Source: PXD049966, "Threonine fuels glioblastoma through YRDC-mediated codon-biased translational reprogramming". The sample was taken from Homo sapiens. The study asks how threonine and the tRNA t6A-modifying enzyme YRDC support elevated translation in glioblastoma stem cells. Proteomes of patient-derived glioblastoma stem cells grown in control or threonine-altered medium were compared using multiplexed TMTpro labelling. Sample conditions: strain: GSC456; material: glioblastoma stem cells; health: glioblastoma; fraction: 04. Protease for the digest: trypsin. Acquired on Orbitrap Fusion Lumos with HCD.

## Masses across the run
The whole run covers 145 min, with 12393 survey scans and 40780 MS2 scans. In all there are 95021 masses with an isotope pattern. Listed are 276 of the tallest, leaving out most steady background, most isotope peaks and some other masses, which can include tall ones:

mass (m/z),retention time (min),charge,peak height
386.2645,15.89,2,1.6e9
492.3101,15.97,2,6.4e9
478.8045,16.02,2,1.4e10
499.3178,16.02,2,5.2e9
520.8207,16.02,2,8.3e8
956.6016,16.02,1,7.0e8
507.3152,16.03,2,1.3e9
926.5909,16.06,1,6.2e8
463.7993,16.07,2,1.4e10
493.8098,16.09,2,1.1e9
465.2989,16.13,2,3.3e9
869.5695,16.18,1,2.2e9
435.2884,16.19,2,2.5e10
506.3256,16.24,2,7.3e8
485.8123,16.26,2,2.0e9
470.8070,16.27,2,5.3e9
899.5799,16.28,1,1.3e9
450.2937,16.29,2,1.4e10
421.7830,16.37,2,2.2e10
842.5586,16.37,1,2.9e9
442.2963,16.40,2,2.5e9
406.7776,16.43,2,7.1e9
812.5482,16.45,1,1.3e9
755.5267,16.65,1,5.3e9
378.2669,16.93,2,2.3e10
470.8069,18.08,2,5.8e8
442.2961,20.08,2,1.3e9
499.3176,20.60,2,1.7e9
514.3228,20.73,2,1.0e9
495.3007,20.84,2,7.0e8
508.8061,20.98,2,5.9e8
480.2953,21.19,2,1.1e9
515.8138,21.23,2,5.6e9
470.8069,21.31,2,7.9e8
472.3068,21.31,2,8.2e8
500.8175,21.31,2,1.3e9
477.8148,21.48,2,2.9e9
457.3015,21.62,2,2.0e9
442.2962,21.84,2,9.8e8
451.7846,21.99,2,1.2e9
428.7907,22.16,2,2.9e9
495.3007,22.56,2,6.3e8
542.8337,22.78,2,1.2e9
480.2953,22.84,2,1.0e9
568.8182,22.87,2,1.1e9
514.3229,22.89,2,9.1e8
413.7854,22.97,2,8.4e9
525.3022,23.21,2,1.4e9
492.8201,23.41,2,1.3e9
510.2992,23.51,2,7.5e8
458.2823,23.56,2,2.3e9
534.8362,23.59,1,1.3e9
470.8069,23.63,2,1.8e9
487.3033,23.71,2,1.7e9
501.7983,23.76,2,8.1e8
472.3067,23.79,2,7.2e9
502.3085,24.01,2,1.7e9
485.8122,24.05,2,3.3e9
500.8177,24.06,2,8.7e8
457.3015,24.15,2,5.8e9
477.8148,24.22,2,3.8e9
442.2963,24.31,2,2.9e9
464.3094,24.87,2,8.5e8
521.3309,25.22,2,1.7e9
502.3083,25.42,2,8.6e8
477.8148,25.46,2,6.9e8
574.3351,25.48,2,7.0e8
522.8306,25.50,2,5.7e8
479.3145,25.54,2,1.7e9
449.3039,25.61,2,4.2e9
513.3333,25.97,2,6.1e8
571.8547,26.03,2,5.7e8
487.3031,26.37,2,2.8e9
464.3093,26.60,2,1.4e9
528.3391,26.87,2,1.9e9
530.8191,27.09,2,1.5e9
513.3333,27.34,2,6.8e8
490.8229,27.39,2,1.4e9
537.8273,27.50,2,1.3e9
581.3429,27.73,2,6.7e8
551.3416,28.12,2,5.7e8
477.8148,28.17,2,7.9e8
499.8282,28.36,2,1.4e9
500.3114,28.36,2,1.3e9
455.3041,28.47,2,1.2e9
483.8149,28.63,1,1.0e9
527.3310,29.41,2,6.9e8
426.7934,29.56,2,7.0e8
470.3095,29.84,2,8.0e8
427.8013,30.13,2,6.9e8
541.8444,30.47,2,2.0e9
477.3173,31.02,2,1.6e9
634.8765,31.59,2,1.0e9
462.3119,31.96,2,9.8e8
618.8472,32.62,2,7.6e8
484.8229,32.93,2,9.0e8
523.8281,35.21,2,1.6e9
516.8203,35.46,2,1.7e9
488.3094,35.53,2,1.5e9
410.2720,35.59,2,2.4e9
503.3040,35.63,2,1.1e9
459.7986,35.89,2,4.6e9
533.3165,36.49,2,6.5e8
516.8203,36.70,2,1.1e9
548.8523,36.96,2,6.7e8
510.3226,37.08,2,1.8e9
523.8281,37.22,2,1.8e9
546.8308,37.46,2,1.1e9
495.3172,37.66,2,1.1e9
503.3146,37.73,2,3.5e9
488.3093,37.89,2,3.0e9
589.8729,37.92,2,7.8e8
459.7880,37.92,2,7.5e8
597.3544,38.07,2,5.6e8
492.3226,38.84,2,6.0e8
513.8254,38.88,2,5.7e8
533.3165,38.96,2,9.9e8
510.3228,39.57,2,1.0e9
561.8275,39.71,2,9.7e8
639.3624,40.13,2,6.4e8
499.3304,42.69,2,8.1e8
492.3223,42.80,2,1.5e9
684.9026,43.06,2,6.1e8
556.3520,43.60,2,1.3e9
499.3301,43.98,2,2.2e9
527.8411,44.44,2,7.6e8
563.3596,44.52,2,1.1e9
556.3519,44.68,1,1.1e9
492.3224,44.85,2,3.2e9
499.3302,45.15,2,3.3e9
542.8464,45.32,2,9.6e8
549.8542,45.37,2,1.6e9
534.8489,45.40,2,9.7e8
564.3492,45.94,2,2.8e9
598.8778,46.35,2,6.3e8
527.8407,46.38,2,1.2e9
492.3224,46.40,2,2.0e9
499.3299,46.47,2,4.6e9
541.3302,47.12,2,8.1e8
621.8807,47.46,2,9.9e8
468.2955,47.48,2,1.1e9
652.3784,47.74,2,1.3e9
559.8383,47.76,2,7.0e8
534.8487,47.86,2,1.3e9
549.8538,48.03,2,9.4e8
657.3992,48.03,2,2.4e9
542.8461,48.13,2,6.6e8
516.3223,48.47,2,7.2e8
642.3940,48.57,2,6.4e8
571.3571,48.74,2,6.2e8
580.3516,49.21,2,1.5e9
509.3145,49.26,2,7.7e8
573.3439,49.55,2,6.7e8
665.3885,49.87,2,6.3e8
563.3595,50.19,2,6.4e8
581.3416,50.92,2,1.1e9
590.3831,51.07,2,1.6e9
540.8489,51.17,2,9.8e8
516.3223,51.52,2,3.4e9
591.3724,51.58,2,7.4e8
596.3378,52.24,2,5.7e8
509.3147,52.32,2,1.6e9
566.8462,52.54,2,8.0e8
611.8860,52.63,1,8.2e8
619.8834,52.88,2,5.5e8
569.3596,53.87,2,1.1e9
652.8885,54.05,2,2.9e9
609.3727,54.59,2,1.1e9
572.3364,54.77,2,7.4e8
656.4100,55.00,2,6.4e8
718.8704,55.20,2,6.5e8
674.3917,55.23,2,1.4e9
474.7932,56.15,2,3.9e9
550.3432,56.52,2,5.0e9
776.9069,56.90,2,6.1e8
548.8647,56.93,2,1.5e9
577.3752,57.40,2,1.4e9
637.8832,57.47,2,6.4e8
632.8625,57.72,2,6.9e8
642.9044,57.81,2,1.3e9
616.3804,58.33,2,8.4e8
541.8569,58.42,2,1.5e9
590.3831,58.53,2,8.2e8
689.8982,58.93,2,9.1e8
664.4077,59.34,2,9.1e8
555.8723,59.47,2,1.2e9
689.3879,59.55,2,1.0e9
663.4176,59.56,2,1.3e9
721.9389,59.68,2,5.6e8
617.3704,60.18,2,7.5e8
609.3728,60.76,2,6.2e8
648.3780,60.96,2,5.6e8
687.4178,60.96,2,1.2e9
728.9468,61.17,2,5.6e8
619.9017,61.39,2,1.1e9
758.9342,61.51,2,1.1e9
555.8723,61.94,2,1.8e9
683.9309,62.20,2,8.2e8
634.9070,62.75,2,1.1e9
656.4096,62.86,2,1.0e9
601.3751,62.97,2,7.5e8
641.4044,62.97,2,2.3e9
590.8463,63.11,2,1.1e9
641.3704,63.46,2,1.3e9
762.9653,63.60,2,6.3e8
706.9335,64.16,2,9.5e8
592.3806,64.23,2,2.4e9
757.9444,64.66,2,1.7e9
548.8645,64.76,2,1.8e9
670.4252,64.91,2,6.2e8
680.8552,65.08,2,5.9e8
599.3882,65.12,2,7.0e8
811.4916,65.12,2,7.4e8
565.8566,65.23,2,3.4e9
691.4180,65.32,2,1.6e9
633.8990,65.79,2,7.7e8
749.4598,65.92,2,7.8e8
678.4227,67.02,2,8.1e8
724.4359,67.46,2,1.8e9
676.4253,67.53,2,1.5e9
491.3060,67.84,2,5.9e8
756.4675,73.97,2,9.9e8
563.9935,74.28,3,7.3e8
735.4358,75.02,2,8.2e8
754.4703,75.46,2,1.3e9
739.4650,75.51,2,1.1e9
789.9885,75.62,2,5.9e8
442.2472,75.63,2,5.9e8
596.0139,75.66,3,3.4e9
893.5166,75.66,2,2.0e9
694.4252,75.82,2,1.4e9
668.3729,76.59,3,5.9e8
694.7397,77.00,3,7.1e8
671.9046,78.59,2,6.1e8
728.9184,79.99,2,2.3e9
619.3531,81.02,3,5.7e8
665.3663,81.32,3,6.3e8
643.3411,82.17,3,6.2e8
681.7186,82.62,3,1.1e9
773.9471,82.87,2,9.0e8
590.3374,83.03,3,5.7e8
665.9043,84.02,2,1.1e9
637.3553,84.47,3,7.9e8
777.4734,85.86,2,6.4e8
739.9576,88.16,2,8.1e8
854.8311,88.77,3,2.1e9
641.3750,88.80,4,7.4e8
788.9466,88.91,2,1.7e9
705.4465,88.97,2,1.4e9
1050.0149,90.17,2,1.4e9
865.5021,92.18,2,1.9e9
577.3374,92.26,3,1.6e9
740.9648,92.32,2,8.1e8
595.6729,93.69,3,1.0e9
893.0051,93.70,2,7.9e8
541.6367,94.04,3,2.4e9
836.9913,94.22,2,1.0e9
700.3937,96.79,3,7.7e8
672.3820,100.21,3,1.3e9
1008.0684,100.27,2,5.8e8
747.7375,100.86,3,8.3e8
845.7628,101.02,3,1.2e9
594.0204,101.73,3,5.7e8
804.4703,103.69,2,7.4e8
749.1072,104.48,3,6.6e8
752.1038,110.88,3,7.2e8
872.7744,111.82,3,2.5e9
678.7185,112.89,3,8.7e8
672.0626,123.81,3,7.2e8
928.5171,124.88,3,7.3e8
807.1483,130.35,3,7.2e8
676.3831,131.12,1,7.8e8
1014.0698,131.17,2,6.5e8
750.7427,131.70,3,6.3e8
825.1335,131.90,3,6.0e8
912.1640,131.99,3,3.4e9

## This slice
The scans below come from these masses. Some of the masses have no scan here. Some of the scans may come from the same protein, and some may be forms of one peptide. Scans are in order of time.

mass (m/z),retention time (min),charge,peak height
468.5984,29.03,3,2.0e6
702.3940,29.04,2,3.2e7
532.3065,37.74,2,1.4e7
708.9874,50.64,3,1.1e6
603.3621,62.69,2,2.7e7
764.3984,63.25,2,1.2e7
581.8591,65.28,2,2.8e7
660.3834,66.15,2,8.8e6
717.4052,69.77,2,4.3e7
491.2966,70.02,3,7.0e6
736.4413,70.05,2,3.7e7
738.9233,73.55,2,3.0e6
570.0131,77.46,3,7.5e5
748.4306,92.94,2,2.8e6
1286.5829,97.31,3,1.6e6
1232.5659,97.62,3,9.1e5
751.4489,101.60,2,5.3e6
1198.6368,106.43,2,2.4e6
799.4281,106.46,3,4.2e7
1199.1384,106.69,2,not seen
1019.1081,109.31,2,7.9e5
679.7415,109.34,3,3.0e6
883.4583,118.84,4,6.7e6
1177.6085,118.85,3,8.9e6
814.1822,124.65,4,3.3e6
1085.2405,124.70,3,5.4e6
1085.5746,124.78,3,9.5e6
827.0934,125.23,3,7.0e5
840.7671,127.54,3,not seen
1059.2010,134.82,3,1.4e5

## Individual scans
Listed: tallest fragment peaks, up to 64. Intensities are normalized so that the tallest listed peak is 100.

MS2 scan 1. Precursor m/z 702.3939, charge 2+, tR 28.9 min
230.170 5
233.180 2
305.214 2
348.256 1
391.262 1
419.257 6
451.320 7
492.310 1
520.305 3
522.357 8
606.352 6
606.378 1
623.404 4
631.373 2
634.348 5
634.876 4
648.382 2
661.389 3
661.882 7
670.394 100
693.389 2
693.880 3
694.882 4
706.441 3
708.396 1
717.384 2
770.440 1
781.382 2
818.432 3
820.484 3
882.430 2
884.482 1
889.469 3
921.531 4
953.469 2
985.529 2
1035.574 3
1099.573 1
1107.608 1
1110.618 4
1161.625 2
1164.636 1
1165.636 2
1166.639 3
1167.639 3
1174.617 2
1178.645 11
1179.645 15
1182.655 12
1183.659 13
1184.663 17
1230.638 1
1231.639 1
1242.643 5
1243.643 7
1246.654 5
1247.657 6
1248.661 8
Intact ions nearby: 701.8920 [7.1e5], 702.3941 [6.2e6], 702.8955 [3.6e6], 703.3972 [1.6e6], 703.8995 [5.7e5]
Peptide: [TMTpro]-NTNM[Oxidation]TAK[TMTpro] [99%]
Protein: Plectin (PLEC, Q15149)
Interpreted peaks: 305.214 (tag ion), 391.262 (a1), 419.257 (b1), 451.320 (y1), 492.310 (a2), 520.305 (b2), 522.357 (y2), 606.352 (a3), 606.378 (y3-NH3), 623.404 (y3), 634.348 (b3), 670.394 (p-CH4SO 2+), 693.389 (p-H2O 2+), 693.880 (p-NH3 2+), 706.441 (y4-CH4SO), 717.384 (b4-CH4SO), 770.440 (y4), 781.382 (b4), 818.432 (b5-CH4SO), 820.484 (y5-CH4SO), 882.430 (b5), 884.482 (y5), 889.469 (b6-CH4SO), 921.531 (y6-CH4SO), 953.469 (b6), 985.529 (y6)

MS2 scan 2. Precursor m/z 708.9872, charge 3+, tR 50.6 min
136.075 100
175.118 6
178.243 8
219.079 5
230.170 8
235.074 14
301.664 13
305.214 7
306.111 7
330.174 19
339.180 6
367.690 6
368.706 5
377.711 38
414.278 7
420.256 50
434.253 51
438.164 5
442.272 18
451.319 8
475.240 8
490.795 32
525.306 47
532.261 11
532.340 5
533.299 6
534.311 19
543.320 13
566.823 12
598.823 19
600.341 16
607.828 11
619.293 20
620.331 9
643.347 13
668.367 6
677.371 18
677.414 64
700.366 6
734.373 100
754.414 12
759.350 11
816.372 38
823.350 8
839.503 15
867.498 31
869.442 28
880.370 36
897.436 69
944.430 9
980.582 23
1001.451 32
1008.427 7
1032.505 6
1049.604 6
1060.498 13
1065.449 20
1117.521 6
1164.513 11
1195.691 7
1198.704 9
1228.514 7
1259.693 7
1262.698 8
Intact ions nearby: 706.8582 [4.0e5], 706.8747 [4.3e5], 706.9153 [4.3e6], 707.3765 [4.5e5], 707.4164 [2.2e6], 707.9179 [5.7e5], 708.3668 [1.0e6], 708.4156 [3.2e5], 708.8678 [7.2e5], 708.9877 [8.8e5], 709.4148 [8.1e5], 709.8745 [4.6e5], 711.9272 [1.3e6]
Peptide: [TMTpro]-GGGGSGGYYGQGGM[Oxidation]SGGGWR [99%]
Protein: Heterogeneous nuclear ribonucleoprotein H3 (HNRNPH3, P31942)
Interpreted peaks: 136.075 (imm. Y), 175.118 (y1), 305.214 (tag ion), 475.240 (y4), 532.261 (y5), 533.299 (b4), 619.293 (y6), 620.331 (b5), 734.373 (b7), 759.350 (y8-CH4SO), 816.372 (y9-CH4SO), 823.350 (y8), 869.442 (a8), 880.370 (y9), 897.436 (b8), 944.430 (y10-CH4SO), 1001.451 (y11-CH4SO), 1008.427 (y10), 1032.505 (a9), 1060.498 (b9), 1065.449 (y11), 1117.521 (b10), 1164.513 (y12-CH4SO), 1228.514 (y12)

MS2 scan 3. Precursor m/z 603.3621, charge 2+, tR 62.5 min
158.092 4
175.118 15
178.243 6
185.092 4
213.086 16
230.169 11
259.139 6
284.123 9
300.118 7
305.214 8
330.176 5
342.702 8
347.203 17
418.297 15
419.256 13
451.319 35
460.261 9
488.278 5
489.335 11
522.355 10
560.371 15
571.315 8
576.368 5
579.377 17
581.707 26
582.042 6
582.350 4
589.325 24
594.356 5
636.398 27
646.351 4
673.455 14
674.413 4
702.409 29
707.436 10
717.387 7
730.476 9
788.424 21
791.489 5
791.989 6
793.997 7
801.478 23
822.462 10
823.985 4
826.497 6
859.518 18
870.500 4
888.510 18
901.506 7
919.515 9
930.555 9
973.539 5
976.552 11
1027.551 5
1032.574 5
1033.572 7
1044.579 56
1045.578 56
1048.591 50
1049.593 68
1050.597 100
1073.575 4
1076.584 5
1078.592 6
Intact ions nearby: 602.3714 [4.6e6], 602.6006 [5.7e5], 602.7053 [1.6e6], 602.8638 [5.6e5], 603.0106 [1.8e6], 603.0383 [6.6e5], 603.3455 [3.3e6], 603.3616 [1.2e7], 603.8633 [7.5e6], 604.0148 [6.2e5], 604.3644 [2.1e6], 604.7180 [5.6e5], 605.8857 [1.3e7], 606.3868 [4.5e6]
Peptide: [TMTpro]-LAAIGEATR [99%]
Protein: Plectin (PLEC, Q15149)
Interpreted peaks: 158.092 (y1-NH3), 175.118 (y1), 259.139 (y2-NH3), 305.214 (tag ion), 330.176 (y3-NH3), 347.203 (y3), 418.297 (b1), 489.335 (b2), 560.371 (b3), 594.356 (p-H2O 2+), 646.351 (y6), 673.455 (b4), 717.387 (y7), 730.476 (b5), 788.424 (y8), 859.518 (b6), 930.555 (b7)

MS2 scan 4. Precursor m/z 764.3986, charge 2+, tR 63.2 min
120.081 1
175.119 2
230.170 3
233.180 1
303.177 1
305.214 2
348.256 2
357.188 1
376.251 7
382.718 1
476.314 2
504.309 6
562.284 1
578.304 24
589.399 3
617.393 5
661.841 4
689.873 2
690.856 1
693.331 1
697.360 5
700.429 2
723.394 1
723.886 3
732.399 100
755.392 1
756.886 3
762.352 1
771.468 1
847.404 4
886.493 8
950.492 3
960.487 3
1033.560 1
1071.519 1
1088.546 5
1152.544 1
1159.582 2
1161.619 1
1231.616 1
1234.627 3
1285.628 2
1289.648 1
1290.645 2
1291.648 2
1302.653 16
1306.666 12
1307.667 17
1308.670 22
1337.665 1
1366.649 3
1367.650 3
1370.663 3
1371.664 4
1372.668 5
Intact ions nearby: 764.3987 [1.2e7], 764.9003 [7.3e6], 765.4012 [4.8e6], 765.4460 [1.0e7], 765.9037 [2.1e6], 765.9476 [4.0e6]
Peptide: [TMTpro]-AQLM[Oxidation]ADFQAGR [99%]
Protein: Plectin (PLEC, Q15149)
Interpreted peaks: 120.081 (imm. F), 175.119 (y1), 303.177 (y3), 305.214 (tag ion), 348.256 (a1), 376.251 (b1), 476.314 (a2), 504.309 (b2), 578.304 (y5), 589.399 (a3), 617.393 (b3), 693.331 (y6), 700.429 (b4-CH4SO), 732.399 (p-CH4SO 2+), 755.392 (p-H2O 2+), 771.468 (b5-CH4SO), 847.404 (y8-CH4SO), 886.493 (b6-CH4SO), 950.492 (b6), 960.487 (y9-CH4SO), 1033.560 (b7-CH4SO), 1088.546 (y10-CH4SO), 1152.544 (y10), 1161.619 (b8-CH4SO)

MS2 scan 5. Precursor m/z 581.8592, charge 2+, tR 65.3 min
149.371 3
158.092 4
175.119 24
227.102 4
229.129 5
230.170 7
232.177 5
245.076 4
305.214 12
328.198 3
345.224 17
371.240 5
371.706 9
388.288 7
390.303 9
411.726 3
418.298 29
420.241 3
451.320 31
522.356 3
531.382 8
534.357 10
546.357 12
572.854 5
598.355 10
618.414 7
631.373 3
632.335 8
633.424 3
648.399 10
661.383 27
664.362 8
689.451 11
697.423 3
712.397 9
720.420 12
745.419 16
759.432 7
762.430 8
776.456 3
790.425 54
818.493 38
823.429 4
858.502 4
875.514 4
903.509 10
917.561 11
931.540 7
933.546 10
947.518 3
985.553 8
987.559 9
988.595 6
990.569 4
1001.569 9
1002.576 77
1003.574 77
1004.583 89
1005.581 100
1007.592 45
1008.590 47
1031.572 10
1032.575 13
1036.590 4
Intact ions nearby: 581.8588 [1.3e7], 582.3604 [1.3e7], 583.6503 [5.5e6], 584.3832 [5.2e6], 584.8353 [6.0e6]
Peptide: [TMTpro]-LLSAEVAR [99%]
Protein: Plectin (PLEC, Q15149)
Interpreted peaks: 158.092 (y1-NH3), 175.119 (y1), 229.129 (y2-NH3), 305.214 (tag ion), 328.198 (y3-NH3), 345.224 (y3), 390.303 (a1), 418.298 (b1), 531.382 (b2), 572.854 (p-H2O 2+), 618.414 (b3), 632.335 (y6), 689.451 (b4), 745.419 (y7), 818.493 (b5), 917.561 (b6), 988.595 (b7)

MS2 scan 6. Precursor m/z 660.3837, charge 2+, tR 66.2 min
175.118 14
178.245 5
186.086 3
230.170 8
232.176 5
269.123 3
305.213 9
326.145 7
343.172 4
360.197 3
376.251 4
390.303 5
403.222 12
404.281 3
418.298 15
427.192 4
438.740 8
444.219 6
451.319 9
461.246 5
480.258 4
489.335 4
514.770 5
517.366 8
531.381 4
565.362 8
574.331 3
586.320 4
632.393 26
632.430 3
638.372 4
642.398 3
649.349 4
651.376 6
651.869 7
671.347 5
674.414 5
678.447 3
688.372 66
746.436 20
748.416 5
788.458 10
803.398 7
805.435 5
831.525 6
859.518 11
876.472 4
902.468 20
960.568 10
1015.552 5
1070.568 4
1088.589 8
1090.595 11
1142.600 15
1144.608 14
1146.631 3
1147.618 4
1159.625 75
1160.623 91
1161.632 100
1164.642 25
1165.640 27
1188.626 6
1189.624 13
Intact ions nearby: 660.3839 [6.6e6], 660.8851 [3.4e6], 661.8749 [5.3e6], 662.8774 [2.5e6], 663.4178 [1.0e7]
Peptide: [TMTpro]-LVDNITGQR [99%]
Protein: Plectin (PLEC, Q15149)
Interpreted peaks: 175.118 (y1), 305.213 (tag ion), 343.172 (y3-NH3), 360.197 (y3), 390.303 (a1), 418.298 (b1), 444.219 (y4-NH3), 461.246 (y4), 517.366 (b2), 574.331 (y5), 632.393 (b3), 651.376 (p-H2O 2+), 651.869 (p-NH3 2+), 671.347 (y6-NH3), 688.372 (y6), 746.436 (b4), 803.398 (y7), 831.525 (a5), 859.518 (b5), 902.468 (y8), 960.568 (b6)

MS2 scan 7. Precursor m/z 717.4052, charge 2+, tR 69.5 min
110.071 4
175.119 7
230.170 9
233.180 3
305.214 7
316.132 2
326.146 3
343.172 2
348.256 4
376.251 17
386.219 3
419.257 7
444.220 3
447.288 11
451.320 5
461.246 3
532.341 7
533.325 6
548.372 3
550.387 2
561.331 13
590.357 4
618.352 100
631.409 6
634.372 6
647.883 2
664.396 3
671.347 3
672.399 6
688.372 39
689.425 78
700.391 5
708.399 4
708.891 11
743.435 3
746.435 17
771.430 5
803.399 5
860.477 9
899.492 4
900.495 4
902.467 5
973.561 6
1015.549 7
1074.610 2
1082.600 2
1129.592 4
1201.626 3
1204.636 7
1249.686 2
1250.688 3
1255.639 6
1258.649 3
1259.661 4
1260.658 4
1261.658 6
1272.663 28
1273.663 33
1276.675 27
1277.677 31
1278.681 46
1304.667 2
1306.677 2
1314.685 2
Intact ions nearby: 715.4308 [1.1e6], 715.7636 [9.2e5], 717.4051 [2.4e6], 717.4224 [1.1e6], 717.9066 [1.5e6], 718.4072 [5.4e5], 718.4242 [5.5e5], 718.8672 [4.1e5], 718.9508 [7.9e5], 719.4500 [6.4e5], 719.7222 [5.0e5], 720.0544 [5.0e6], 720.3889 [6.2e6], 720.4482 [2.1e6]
Relative to scan 6, this peptide measures about 114.04 Da heavier. Shared peaks include that scan's y1, y4, y6, y7 and y8. Moved by the same mass: that scan's b1 to 532.341 (b2 here), b2 to 631.409 (b3 here), b3 to 746.435 (b4 here), b4 to 860.477 (b5 here), b5 to 973.561 (b6 here).
Peptide: [TMTpro]-NLVDNITGQR [99%]
Protein: Plectin (PLEC, Q15149)
Interpreted peaks: 175.119 (y1), 305.214 (tag ion), 343.172 (y3-NH3), 419.257 (b1), 444.220 (y4-NH3), 461.246 (y4), 532.341 (b2), 631.409 (b3), 671.347 (y6-NH3), 688.372 (y6), 708.399 (p-H2O 2+), 708.891 (p-NH3 2+), 746.435 (b4), 803.399 (y7), 860.477 (b5), 902.467 (y8), 973.561 (b6), 1015.549 (y9), 1074.610 (b7)

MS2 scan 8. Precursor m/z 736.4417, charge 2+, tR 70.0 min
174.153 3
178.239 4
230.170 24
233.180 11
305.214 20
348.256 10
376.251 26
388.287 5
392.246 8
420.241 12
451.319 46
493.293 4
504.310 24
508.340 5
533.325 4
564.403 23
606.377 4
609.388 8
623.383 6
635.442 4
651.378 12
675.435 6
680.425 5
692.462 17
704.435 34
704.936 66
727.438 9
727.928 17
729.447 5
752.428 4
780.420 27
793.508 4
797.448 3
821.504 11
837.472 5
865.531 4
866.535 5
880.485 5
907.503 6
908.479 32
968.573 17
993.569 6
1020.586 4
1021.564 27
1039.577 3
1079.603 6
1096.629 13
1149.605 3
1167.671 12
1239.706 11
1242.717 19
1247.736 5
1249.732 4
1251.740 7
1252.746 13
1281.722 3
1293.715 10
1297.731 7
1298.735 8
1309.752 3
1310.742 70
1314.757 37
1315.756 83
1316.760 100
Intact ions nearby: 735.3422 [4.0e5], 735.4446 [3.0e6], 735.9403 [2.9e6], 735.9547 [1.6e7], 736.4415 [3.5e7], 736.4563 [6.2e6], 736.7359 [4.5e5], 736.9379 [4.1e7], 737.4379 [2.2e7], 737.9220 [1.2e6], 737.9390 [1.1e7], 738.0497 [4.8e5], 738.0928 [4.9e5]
Peptide: [TMTpro]-AQFEQLK[TMTpro] [99%]
Protein: Plectin (PLEC, Q15149)
Interpreted peaks: 305.214 (tag ion), 348.256 (a1), 376.251 (b1), 451.319 (y1), 504.310 (b2), 564.403 (y2), 623.383 (a3), 651.378 (b3), 675.435 (y3-NH3), 692.462 (y3), 727.438 (p-H2O 2+), 727.928 (p-NH3 2+), 752.428 (a4), 780.420 (b4), 821.504 (y4), 880.485 (a5), 908.479 (b5), 968.573 (y5), 993.569 (a6), 1021.564 (b6), 1079.603 (y6-NH3), 1096.629 (y6)

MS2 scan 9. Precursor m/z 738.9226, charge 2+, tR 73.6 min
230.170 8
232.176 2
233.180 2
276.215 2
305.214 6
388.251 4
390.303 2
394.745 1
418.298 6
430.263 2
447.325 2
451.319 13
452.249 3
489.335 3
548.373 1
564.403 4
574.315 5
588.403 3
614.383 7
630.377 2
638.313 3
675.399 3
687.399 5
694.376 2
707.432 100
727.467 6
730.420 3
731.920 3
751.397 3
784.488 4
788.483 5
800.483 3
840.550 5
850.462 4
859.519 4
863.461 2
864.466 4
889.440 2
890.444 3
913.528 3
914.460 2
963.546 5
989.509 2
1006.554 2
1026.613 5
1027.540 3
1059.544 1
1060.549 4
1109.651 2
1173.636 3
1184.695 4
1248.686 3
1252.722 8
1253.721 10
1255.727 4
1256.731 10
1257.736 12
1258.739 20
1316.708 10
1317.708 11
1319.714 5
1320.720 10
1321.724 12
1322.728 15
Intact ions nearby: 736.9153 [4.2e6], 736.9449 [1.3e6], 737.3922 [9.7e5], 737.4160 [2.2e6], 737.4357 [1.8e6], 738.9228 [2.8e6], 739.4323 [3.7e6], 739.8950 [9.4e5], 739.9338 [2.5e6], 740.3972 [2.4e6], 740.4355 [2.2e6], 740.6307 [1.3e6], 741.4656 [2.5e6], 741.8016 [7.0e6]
Peptide: [TMTpro]-LAVC[Carbamidomethyl]DYK[TMTpro] [40%]
Protein: Plectin (PLEC, Q15149), if the peptide is right
Interpreted peaks: 305.214 (tag ion), 390.303 (a1), 418.298 (b1), 451.319 (y1), 489.335 (b2), 588.403 (b3), 614.383 (y2), 863.461 (b5), 889.440 (y4), 1059.544 (y6)

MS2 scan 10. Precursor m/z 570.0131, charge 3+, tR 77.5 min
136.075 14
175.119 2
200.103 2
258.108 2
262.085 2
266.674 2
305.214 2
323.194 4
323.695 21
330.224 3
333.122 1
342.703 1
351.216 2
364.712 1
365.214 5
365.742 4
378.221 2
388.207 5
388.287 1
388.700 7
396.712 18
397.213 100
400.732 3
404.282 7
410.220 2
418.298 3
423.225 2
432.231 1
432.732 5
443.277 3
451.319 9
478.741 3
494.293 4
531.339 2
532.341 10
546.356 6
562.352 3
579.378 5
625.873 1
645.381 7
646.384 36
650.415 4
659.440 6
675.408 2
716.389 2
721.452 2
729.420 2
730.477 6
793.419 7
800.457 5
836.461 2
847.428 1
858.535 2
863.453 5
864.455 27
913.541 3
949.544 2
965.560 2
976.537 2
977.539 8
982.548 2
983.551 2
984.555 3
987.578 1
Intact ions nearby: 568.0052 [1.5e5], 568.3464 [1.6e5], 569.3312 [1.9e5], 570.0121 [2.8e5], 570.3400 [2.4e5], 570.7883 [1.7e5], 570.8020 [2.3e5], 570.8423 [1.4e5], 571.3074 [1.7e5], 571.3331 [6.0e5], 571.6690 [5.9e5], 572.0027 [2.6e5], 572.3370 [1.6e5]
Peptide: [TMTpro]-LQLAQEAAQK[TMTpro] [90%]
Protein: Plectin (PLEC, Q15149)
Interpreted peaks: 305.214 (tag ion), 418.298 (b1), 451.319 (y1), 546.356 (b2), 562.352 (y2-NH3), 579.378 (y2), 650.415 (y3), 659.440 (b3), 721.452 (y4), 730.477 (b4), 858.535 (b5), 987.578 (b6)

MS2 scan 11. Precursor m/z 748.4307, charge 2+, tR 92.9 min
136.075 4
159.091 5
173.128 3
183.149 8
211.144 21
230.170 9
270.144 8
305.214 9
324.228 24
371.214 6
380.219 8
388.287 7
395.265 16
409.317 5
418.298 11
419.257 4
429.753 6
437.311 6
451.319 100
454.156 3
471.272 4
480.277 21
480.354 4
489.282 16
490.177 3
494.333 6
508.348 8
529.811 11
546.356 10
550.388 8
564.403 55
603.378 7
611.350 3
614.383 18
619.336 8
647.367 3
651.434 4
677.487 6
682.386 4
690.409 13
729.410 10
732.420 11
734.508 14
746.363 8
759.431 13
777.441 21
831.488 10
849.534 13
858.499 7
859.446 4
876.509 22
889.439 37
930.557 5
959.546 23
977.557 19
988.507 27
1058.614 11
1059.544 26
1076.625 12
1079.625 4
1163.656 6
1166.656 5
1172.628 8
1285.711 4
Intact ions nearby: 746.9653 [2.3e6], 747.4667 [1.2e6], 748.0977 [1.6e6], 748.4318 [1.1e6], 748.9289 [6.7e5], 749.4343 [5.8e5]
Peptide: LPLLAVC[Carbamidomethyl]DYK[TMTpro] [99%]
Protein: Plectin (PLEC, Q15149)
Interpreted peaks: 136.075 (imm. Y), 183.149 (a2), 211.144 (b2), 305.214 (tag ion), 324.228 (b3), 395.265 (PLLA internal), 409.317 (a4), 437.311 (b4), 451.319 (y1), 480.354 (a5), 494.333 (PLLAV internal), 508.348 (b5), 614.383 (y2), 729.410 (y3), 889.439 (y4), 988.507 (y5), 1059.544 (y6), 1172.628 (y7), 1285.711 (y8)

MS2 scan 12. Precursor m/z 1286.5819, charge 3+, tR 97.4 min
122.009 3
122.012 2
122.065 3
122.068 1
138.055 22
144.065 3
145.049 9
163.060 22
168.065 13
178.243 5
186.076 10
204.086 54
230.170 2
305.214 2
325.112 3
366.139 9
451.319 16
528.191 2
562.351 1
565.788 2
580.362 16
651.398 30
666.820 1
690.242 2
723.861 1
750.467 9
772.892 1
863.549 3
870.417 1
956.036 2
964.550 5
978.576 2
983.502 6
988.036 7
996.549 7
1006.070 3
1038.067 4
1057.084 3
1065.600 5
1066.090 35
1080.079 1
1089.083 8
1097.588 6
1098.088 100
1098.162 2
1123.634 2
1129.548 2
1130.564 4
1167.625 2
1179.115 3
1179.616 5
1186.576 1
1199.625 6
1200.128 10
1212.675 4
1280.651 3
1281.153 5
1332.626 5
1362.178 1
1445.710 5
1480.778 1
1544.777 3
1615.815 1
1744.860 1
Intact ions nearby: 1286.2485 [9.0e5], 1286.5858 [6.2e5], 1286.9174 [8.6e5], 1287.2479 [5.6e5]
Peptide: [TMTpro]-N[Glycan:HexNAc2Hex9]M[Oxidation]TLFSDLVAEK[TMTpro] with an M+1 precursor [90%]
Protein: Collagen alpha-2(VI) chain (COL6A2, P12110)
Interpreted peaks: 138.055 (HexNAc fragment), 144.065 (HexNAc fragment), 168.065 (HexNAc-2H2O), 186.076 (HexNAc-H2O), 204.086 (HexNAc), 305.214 (tag ion), 366.139 (HexHexNAc), 451.319 (y1), 528.191 (Hex2HexNAc), 562.351 (y2-H2O), 580.362 (y2), 651.398 (y3), 750.467 (y4), 863.549 (y5), 978.576 (y6), 996.549 (Y0 2+), 1065.600 (y7), 1098.088 (Y1 2+), 1129.548 (b7), 1199.625 (Y2 2+), 1200.128 (Y2 2+ isotope), 1212.675 (y8), 1280.651 (Y3 2+), 1281.153 (Y3 2+ isotope)

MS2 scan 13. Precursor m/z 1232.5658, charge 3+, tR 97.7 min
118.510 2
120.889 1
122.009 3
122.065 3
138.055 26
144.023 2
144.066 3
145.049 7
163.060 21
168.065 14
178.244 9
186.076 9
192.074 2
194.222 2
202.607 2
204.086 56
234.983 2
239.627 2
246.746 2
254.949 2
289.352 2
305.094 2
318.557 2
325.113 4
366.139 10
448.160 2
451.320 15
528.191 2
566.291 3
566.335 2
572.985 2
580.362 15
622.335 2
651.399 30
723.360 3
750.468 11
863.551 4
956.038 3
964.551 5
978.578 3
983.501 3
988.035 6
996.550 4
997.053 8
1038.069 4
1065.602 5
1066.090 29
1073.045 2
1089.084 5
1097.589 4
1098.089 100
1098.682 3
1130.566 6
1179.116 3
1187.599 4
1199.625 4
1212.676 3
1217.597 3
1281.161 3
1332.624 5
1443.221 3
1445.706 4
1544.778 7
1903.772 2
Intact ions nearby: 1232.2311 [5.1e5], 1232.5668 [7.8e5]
Peptide: [TMTpro]-N[Glycan:HexNAc2Hex8]M[Oxidation]TLFSDLVAEK[TMTpro] with an M+1 precursor [90%]
Protein: Collagen alpha-2(VI) chain (COL6A2, P12110)
Interpreted peaks: 138.055 (HexNAc fragment), 144.066 (HexNAc fragment), 168.065 (HexNAc-2H2O), 186.076 (HexNAc-H2O), 204.086 (HexNAc), 366.139 (HexHexNAc), 451.320 (y1), 528.191 (Hex2HexNAc), 566.291 (b2), 580.362 (y2), 651.399 (y3), 750.468 (y4), 863.551 (y5), 978.578 (y6), 996.550 (Y0 2+), 997.053 (Y0 2+ isotope), 1065.602 (y7), 1098.089 (Y1 2+), 1199.625 (Y2 2+), 1212.676 (y8)

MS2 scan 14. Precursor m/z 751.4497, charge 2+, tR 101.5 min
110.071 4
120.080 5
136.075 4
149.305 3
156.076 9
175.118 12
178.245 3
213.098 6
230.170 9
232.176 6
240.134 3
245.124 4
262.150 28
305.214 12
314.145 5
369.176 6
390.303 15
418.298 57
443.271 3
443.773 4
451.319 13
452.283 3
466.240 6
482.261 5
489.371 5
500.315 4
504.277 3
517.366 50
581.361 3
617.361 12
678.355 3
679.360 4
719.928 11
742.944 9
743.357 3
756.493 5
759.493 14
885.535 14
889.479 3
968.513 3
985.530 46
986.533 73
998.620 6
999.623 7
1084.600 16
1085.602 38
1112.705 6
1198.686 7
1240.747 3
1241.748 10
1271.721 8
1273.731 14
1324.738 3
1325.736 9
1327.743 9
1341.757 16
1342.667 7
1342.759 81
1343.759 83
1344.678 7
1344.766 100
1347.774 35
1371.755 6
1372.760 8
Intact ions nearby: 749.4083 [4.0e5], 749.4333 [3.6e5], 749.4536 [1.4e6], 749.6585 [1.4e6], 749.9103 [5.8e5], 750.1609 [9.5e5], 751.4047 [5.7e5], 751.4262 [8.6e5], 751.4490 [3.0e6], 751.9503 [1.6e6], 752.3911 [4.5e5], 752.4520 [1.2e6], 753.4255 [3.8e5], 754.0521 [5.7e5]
Peptide: [TMTpro]-LVPAAELLESR [99%]
Protein: Plectin (PLEC, Q15149)
Interpreted peaks: 175.118 (y1), 240.134 (PAA internal), 245.124 (y2-NH3), 262.150 (y2), 305.214 (tag ion), 369.176 (PAAE internal), 390.303 (a1), 418.298 (b1), 482.261 (PAAEL internal), 489.371 (a2), 504.277 (y4), 517.366 (b2), 617.361 (y5), 756.493 (b5), 885.535 (b6), 968.513 (y9-NH3), 985.530 (y9), 998.620 (b7), 999.623 (b7 isotope), 1084.600 (y10), 1240.747 (b9)

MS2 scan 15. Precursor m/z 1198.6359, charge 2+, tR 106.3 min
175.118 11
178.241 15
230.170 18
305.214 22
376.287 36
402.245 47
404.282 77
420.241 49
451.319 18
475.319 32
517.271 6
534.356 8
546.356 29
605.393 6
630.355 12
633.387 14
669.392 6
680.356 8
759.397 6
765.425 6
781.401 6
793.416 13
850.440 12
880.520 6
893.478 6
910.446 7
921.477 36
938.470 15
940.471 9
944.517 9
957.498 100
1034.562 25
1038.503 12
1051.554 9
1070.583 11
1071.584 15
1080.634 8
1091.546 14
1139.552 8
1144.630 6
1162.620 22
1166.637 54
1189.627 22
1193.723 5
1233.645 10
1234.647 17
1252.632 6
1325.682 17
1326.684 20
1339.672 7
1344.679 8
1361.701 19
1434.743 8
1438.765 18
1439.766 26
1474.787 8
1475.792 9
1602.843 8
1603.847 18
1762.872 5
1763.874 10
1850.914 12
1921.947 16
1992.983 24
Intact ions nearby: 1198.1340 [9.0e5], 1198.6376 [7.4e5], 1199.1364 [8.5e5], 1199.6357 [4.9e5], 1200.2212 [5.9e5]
Peptide: [TMTpro]-DPYTEQTISLFQAM[Oxidation]K[TMTpro] [99%]
Protein: Plectin (PLEC, Q15149)
Interpreted peaks: 305.214 (tag ion), 420.241 (b1), 451.319 (y1), 534.356 (y2-CH4SO), 605.393 (y3-CH4SO), 669.392 (y3), 680.356 (b3), 781.401 (b4), 850.440 (y12-NH3 2+), 880.520 (y5-CH4SO), 910.446 (b5), 944.517 (y5), 1038.503 (b6), 1080.634 (y7-CH4SO), 1139.552 (b7), 1144.630 (y7), 1166.637 (p-CH4SO 2+), 1189.627 (p-H2O 2+), 1193.723 (y8-CH4SO), 1252.632 (b8), 1339.672 (b9), 1434.743 (b10-H2O)
Probable co-eluting peptide: [TMTpro]-VAASC[Carbamidomethyl]GAIQYIPTELDQVR, 2+, precursor 1198.14. Ions: 175.118 (y1), 402.245 (y3), 475.319 (b2), 517.271 (y4), 546.356 (b3), 630.355 (y5), 633.387 (b4), 759.397 (y6), 793.416 (b5), 921.477 (b7), 957.498 (y8), 1034.562 (b8), 1070.583 (y9), 1162.620 (b9), 1233.645 (y10), 1325.682 (b10), 1361.701 (y11), 1438.765 (b11), 1474.787 (y12), 1602.843 (y14), 1762.872 (y15)

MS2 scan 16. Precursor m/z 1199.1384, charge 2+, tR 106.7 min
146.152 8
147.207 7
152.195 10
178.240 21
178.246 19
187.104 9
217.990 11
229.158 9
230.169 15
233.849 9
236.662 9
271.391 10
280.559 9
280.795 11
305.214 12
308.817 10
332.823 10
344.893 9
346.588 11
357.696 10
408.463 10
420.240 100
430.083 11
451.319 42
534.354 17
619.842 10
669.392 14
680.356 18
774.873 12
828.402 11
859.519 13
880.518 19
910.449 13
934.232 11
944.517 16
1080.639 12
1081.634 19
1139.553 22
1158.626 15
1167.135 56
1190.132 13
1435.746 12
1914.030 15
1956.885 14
Peptide: [TMTpro]-DPYTEQTISLFQAM[Oxidation]K[TMTpro] with an M+1 precursor [99%]
Protein: Plectin (PLEC, Q15149)
Interpreted peaks: 305.214 (tag ion), 420.240 (b1), 451.319 (y1), 534.354 (y2-CH4SO), 669.392 (y3), 680.356 (b3), 880.518 (y5-CH4SO), 910.449 (b5), 944.517 (y5), 1080.639 (y7-CH4SO), 1081.634 (y7-CH4SO isotope), 1139.553 (b7), 1190.132 (p-NH3 2+)

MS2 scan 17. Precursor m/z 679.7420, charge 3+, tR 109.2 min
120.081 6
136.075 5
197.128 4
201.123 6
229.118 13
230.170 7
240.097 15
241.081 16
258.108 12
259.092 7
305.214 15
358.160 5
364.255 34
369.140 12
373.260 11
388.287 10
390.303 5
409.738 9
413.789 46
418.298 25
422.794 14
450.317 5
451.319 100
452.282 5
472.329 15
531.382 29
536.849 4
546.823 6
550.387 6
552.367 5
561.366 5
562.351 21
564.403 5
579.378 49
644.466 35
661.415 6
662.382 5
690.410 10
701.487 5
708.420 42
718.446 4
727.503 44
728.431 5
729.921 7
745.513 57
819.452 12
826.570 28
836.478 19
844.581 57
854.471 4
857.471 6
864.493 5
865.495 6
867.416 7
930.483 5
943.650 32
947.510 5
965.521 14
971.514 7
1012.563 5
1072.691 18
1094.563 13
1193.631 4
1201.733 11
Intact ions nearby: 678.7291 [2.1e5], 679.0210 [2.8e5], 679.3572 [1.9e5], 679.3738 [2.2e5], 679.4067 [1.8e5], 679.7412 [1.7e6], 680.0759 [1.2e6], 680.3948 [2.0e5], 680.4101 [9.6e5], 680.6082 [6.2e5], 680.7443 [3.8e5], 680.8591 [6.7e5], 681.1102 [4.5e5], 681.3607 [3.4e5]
Peptide: [TMTpro]-IIITVVEEQEQK[TMTpro] [99%]
Protein: Plectin (PLEC, Q15149)
Interpreted peaks: 201.123 (TV internal), 229.118 (VE internal), 240.097 (EQ-H2O internal), 241.081 (EE-H2O internal), 258.108 (EQ internal), 259.092 (EE internal), 305.214 (tag ion), 358.160 (VEE internal), 390.303 (a1), 409.738 (y4-H2O 2+), 418.298 (b1), 451.319 (y1), 531.382 (b2), 561.366 (y2-H2O), 562.351 (y2-NH3), 579.378 (y2), 644.466 (b3), 690.410 (y3-H2O), 708.420 (y3), 727.503 (b4-H2O), 745.513 (b4), 819.452 (y4-NH3), 826.570 (b5-H2O), 836.478 (y4), 844.581 (b5), 943.650 (b6), 947.510 (y5-H2O), 965.521 (y5), 1072.691 (b7), 1094.563 (y6), 1193.631 (y7), 1201.733 (b8)

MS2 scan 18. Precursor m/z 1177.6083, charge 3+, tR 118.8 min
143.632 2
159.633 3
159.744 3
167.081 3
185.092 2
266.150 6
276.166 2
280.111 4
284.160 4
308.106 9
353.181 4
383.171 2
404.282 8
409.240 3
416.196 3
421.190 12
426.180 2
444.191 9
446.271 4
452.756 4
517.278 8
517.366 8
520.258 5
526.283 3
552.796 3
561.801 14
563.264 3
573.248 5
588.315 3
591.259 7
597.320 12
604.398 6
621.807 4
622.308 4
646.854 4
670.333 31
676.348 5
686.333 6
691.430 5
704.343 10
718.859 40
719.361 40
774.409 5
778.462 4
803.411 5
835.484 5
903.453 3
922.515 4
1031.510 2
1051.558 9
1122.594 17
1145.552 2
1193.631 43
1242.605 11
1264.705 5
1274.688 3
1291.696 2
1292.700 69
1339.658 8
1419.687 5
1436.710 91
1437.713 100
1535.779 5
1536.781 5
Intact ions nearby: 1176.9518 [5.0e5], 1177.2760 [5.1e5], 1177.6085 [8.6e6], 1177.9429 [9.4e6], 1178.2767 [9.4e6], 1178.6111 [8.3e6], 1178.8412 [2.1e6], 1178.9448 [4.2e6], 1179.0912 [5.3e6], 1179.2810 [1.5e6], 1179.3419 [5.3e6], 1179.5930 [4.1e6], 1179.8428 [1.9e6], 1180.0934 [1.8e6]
Peptide: [TMTpro]-VLSSSGSEAAVPSVC[Carbamidomethyl]FLVPPPNQEAQEAVTR [99%]
Protein: Plectin (PLEC, Q15149)
Interpreted peaks: 167.081 (PS-H2O internal), 185.092 (PS internal), 266.150 (VPS-H2O internal), 276.166 (y2), 280.111 (C[Carbamidomethyl]F-CO internal), 284.160 (VPS internal), 308.106 (C[Carbamidomethyl]F internal), 404.282 (b1), 421.190 (C[Carbamidomethyl]FL internal), 444.191 (PSVC[Carbamidomethyl] internal), 446.271 (y4), 517.366 (b2), 520.258 (VC[Carbamidomethyl]FL internal), 591.259 (PSVC[Carbamidomethyl]F internal), 604.398 (b3), 621.807 (y11 2+), 622.308 (y11 2+ isotope), 670.333 (y12 2+), 691.430 (b4), 704.343 (PSVC[Carbamidomethyl]FL internal), 718.859 (y13 2+), 719.361 (y13 2+ isotope), 774.409 (y7), 778.462 (b5), 835.484 (b6), 903.453 (y8), 922.515 (b7), 1031.510 (y9), 1051.558 (b8), 1122.594 (b9), 1145.552 (y10), 1193.631 (b10), 1242.605 (y11), 1264.705 (a11), 1274.688 (b11-H2O), 1292.700 (b11), 1339.658 (y12), 1419.687 (y13-NH3), 1436.710 (y13), 1437.713 (y13 isotope), 1535.779 (y14), 1536.781 (y14 isotope)

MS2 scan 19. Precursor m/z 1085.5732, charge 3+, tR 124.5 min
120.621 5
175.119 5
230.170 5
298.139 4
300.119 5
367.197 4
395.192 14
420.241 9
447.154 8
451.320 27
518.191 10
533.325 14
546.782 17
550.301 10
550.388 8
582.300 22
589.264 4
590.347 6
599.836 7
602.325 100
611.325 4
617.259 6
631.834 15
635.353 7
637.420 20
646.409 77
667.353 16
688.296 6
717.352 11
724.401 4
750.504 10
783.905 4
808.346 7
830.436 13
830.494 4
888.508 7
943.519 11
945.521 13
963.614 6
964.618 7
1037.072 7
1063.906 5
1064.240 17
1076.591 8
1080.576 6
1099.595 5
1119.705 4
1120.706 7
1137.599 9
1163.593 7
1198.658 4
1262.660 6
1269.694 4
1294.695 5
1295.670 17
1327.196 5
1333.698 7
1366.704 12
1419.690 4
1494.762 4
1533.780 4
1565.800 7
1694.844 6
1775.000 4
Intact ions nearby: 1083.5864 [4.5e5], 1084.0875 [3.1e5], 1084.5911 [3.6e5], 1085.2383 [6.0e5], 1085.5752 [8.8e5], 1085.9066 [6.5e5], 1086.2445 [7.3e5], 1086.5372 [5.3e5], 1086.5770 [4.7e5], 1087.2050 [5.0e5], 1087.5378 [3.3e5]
Peptide: [TMTpro]-DLLPSDM[Oxidation]AVALLEAQAGTGHIIDPATSAR with an M+1 precursor [99%]
Protein: Plectin (PLEC, Q15149)
Interpreted peaks: 175.119 (y1), 300.119 (PSD internal), 420.241 (b1), 447.154 (PSDM[Oxidation] internal), 518.191 (PSDM[Oxidation]A internal), 533.325 (b2), 602.325 (y6), 617.259 (PSDM[Oxidation]AV internal), 646.409 (b3), 717.352 (y7), 830.436 (y8), 830.494 (b5), 943.519 (y9), 945.521 (b6), 1063.906 (p-CH4SO 3+), 1064.240 (p-CH4SO 3+ isotope), 1080.576 (y10), 1099.595 (b8-CH4SO), 1137.599 (y11), 1163.593 (b8), 1198.658 (b9-CH4SO), 1262.660 (b9), 1269.694 (b10-CH4SO), 1295.670 (y13), 1333.698 (b10), 1366.704 (y14), 1494.762 (y15), 1565.800 (y16), 1694.844 (y17)

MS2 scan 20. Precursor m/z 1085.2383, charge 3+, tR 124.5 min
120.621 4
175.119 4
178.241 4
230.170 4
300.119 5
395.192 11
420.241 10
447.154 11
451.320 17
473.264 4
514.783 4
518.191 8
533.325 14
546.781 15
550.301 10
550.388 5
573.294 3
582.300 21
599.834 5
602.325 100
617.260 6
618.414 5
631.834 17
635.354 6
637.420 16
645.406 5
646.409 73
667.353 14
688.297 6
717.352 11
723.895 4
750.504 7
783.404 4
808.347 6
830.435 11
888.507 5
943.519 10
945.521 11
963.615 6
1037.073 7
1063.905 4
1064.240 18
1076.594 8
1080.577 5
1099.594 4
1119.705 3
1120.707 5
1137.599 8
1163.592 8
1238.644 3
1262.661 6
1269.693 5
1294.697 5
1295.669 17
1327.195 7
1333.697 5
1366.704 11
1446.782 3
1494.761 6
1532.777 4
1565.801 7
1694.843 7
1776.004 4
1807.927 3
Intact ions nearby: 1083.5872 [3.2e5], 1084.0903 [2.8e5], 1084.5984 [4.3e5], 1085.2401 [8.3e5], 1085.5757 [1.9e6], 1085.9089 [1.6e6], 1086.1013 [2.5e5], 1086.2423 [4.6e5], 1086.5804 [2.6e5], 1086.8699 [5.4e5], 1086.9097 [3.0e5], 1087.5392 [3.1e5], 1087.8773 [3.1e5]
Peptide: [TMTpro]-DLLPSDM[Oxidation]AVALLEAQAGTGHIIDPATSAR [99%]
Protein: Plectin (PLEC, Q15149)
Interpreted peaks: 175.119 (y1), 300.119 (PSD internal), 420.241 (b1), 447.154 (PSDM[Oxidation] internal), 518.191 (PSDM[Oxidation]A internal), 533.325 (b2), 602.325 (y6), 617.260 (PSDM[Oxidation]AV internal), 618.414 (a3), 646.409 (b3), 717.352 (y7), 783.404 (y16 2+), 830.435 (y8), 943.519 (y9), 945.521 (b6), 1063.905 (p-CH4SO 3+), 1080.577 (y10), 1099.594 (b8-CH4SO), 1137.599 (y11), 1163.592 (b8), 1238.644 (y12), 1262.661 (b9), 1269.693 (b10-CH4SO), 1295.669 (y13), 1333.697 (b10), 1366.704 (y14), 1446.782 (b11), 1494.761 (y15), 1565.801 (y16), 1694.843 (y17), 1807.927 (y18)

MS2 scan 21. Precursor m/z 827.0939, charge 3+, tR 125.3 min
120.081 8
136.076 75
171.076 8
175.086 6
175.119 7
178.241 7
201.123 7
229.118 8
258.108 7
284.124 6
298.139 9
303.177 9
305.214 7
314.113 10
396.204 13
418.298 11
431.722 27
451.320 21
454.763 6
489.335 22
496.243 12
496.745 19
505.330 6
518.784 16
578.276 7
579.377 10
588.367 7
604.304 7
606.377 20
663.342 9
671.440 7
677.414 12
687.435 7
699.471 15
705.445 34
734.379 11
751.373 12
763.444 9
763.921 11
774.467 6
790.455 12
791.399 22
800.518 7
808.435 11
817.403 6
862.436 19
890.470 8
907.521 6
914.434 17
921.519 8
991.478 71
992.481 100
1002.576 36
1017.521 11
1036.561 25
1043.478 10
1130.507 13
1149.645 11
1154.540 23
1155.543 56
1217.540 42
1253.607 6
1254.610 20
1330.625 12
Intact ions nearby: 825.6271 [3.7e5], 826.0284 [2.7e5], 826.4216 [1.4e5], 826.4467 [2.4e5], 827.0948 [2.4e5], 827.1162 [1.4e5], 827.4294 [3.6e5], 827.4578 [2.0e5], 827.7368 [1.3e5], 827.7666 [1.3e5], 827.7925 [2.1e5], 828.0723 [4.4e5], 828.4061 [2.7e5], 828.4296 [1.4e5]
Peptide: [TMTpro]-TVTVW[Oxidation]ELISSEYFTAEQR [90%]
Protein: Plectin (PLEC, Q15149)
Interpreted peaks: 120.081 (imm. F), 136.076 (imm. Y), 175.119 (y1), 303.177 (y2), 305.214 (tag ion), 505.330 (b2), 588.367 (b3-H2O), 604.304 (y5), 606.377 (b3), 687.435 (b4-H2O), 705.445 (b4), 751.373 (y6), 907.521 (b5), 914.434 (y7), 1036.561 (b6), 1043.478 (y8), 1130.507 (y9), 1149.645 (b7), 1217.540 (y10), 1330.625 (y11)

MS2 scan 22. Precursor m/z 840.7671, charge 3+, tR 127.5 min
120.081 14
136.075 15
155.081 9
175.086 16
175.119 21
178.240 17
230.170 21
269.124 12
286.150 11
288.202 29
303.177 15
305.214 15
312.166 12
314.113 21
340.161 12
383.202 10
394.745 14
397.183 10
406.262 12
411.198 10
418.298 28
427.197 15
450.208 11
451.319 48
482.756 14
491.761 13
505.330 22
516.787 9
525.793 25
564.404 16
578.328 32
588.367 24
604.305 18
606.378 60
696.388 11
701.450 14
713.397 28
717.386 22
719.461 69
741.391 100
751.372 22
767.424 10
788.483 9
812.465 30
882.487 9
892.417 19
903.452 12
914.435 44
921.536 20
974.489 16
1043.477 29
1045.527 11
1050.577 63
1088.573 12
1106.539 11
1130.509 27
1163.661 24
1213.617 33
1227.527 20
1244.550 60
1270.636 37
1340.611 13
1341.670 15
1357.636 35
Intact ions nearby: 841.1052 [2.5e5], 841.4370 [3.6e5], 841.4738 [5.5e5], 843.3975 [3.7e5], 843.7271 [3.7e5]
Peptide: [TMTpro]-TVTIW[Oxidation]EIINSEYFTAEQR [90%]
Protein: Plectin (PLEC, Q15149)
Interpreted peaks: 120.081 (imm. F), 136.075 (imm. Y), 175.119 (y1), 286.150 (y2-NH3), 303.177 (y2), 305.214 (tag ion), 406.262 (b1), 505.330 (b2), 588.367 (b3-H2O), 604.305 (y5), 606.378 (b3), 701.450 (b4-H2O), 719.461 (b4), 751.372 (y6), 892.417 (y14-H2O 2+), 914.435 (y7), 921.536 (b5), 1043.477 (y8), 1050.577 (b6), 1130.509 (y9), 1163.661 (b7), 1227.527 (y10-NH3), 1244.550 (y10), 1340.611 (y11-NH3), 1357.636 (y11)

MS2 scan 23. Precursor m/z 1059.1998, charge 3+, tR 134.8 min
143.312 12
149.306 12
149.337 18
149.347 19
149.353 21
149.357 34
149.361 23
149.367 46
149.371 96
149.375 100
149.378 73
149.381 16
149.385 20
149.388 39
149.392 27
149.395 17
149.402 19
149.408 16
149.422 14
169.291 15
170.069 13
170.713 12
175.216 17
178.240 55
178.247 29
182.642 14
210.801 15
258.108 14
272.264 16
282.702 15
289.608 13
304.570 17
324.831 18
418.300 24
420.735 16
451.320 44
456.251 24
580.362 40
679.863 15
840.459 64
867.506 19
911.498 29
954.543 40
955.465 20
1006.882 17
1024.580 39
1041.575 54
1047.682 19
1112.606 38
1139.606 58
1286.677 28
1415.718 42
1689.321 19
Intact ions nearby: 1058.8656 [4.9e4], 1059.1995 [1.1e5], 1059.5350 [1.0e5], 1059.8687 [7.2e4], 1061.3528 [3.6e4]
Peptide: none found
A peptide near this m/z would explain some peaks: [TMTpro]-LC[Carbamidomethyl]YVALDFEQEM[Oxidation]ATAASSSSLEK[TMTpro], 3+, precursor 1058.87. Ions: 451.320 (y1), 580.362 (y2), 840.459 (b4), 867.506 (y5), 911.498 (b5), 954.543 (y6), 1024.580 (b6), 1041.575 (y7), 1112.606 (y8), 1139.606 (b7), 1286.677 (b8), 1415.718 (b9)

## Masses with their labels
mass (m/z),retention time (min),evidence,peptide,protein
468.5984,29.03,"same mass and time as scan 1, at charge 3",[TMTpro]-NTNM[Oxidation]TAK[TMTpro],PLEC
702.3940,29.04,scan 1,[TMTpro]-NTNM[Oxidation]TAK[TMTpro],PLEC
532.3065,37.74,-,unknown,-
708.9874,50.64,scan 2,[TMTpro]-GGGGSGGYYGQGGM[Oxidation]SGGGWR,HNRNPH3
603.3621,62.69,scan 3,[TMTpro]-LAAIGEATR,PLEC
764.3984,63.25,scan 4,[TMTpro]-AQLM[Oxidation]ADFQAGR,PLEC
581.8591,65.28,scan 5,[TMTpro]-LLSAEVAR,PLEC
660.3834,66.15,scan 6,[TMTpro]-LVDNITGQR,PLEC
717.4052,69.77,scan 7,[TMTpro]-NLVDNITGQR,PLEC
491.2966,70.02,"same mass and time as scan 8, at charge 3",[TMTpro]-AQFEQLK[TMTpro],PLEC
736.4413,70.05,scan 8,[TMTpro]-AQFEQLK[TMTpro],PLEC
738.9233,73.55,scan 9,[TMTpro]-LAVC[Carbamidomethyl]DYK[TMTpro] (only a guess),"PLEC, if the peptide is right"
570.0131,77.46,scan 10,[TMTpro]-LQLAQEAAQK[TMTpro],PLEC
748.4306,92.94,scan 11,LPLLAVC[Carbamidomethyl]DYK[TMTpro],PLEC
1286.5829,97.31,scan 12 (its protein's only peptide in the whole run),[TMTpro]-N[Glycan:HexNAc2Hex9]M[Oxidation]TLFSDLVAEK[TMTpro] with an M+1 precursor,COL6A2 (rests on one peptide)
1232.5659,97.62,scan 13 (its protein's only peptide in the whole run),[TMTpro]-N[Glycan:HexNAc2Hex8]M[Oxidation]TLFSDLVAEK[TMTpro] with an M+1 precursor,COL6A2 (rests on one peptide)
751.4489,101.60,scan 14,[TMTpro]-LVPAAELLESR,PLEC
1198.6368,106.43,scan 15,[TMTpro]-DPYTEQTISLFQAM[Oxidation]K[TMTpro],PLEC
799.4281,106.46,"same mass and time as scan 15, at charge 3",[TMTpro]-DPYTEQTISLFQAM[Oxidation]K[TMTpro],PLEC
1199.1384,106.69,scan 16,[TMTpro]-DPYTEQTISLFQAM[Oxidation]K[TMTpro] with an M+1 precursor,PLEC
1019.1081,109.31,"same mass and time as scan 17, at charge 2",[TMTpro]-IIITVVEEQEQK[TMTpro],PLEC
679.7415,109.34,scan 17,[TMTpro]-IIITVVEEQEQK[TMTpro],PLEC
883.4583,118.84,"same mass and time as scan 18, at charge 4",[TMTpro]-VLSSSGSEAAVPSVC[Carbamidomethyl]FLVPPPNQEAQEAVTR,PLEC
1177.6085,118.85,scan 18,[TMTpro]-VLSSSGSEAAVPSVC[Carbamidomethyl]FLVPPPNQEAQEAVTR,PLEC
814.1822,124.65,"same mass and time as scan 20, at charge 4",[TMTpro]-DLLPSDM[Oxidation]AVALLEAQAGTGHIIDPATSAR,PLEC
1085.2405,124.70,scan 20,[TMTpro]-DLLPSDM[Oxidation]AVALLEAQAGTGHIIDPATSAR,PLEC
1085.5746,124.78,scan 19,[TMTpro]-DLLPSDM[Oxidation]AVALLEAQAGTGHIIDPATSAR with an M+1 precursor,PLEC
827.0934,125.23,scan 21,[TMTpro]-TVTVW[Oxidation]ELISSEYFTAEQR,PLEC
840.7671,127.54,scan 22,[TMTpro]-TVTIW[Oxidation]EIINSEYFTAEQR,PLEC
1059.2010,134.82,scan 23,unknown,-

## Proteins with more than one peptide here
- Scans 1, 3, 4, 5, 6, 7, 8, 10, 11, 14, 15, 16, 17, 18, 19, 20, 21 and 22: 16 peptides of Plectin (PLEC, Q15149). These scans cover residues 785-791, 944-953, 978-1008, 1976-1984, 2173-2182, 3058-3075, 3095-3106, 3117-3127, 3184-3212, 3387-3404, 3463-3469, 3739-3749, 3851-3858, 3910-3924 and 4438-4447 of its 4684 residues. Scan 9 may belong here too.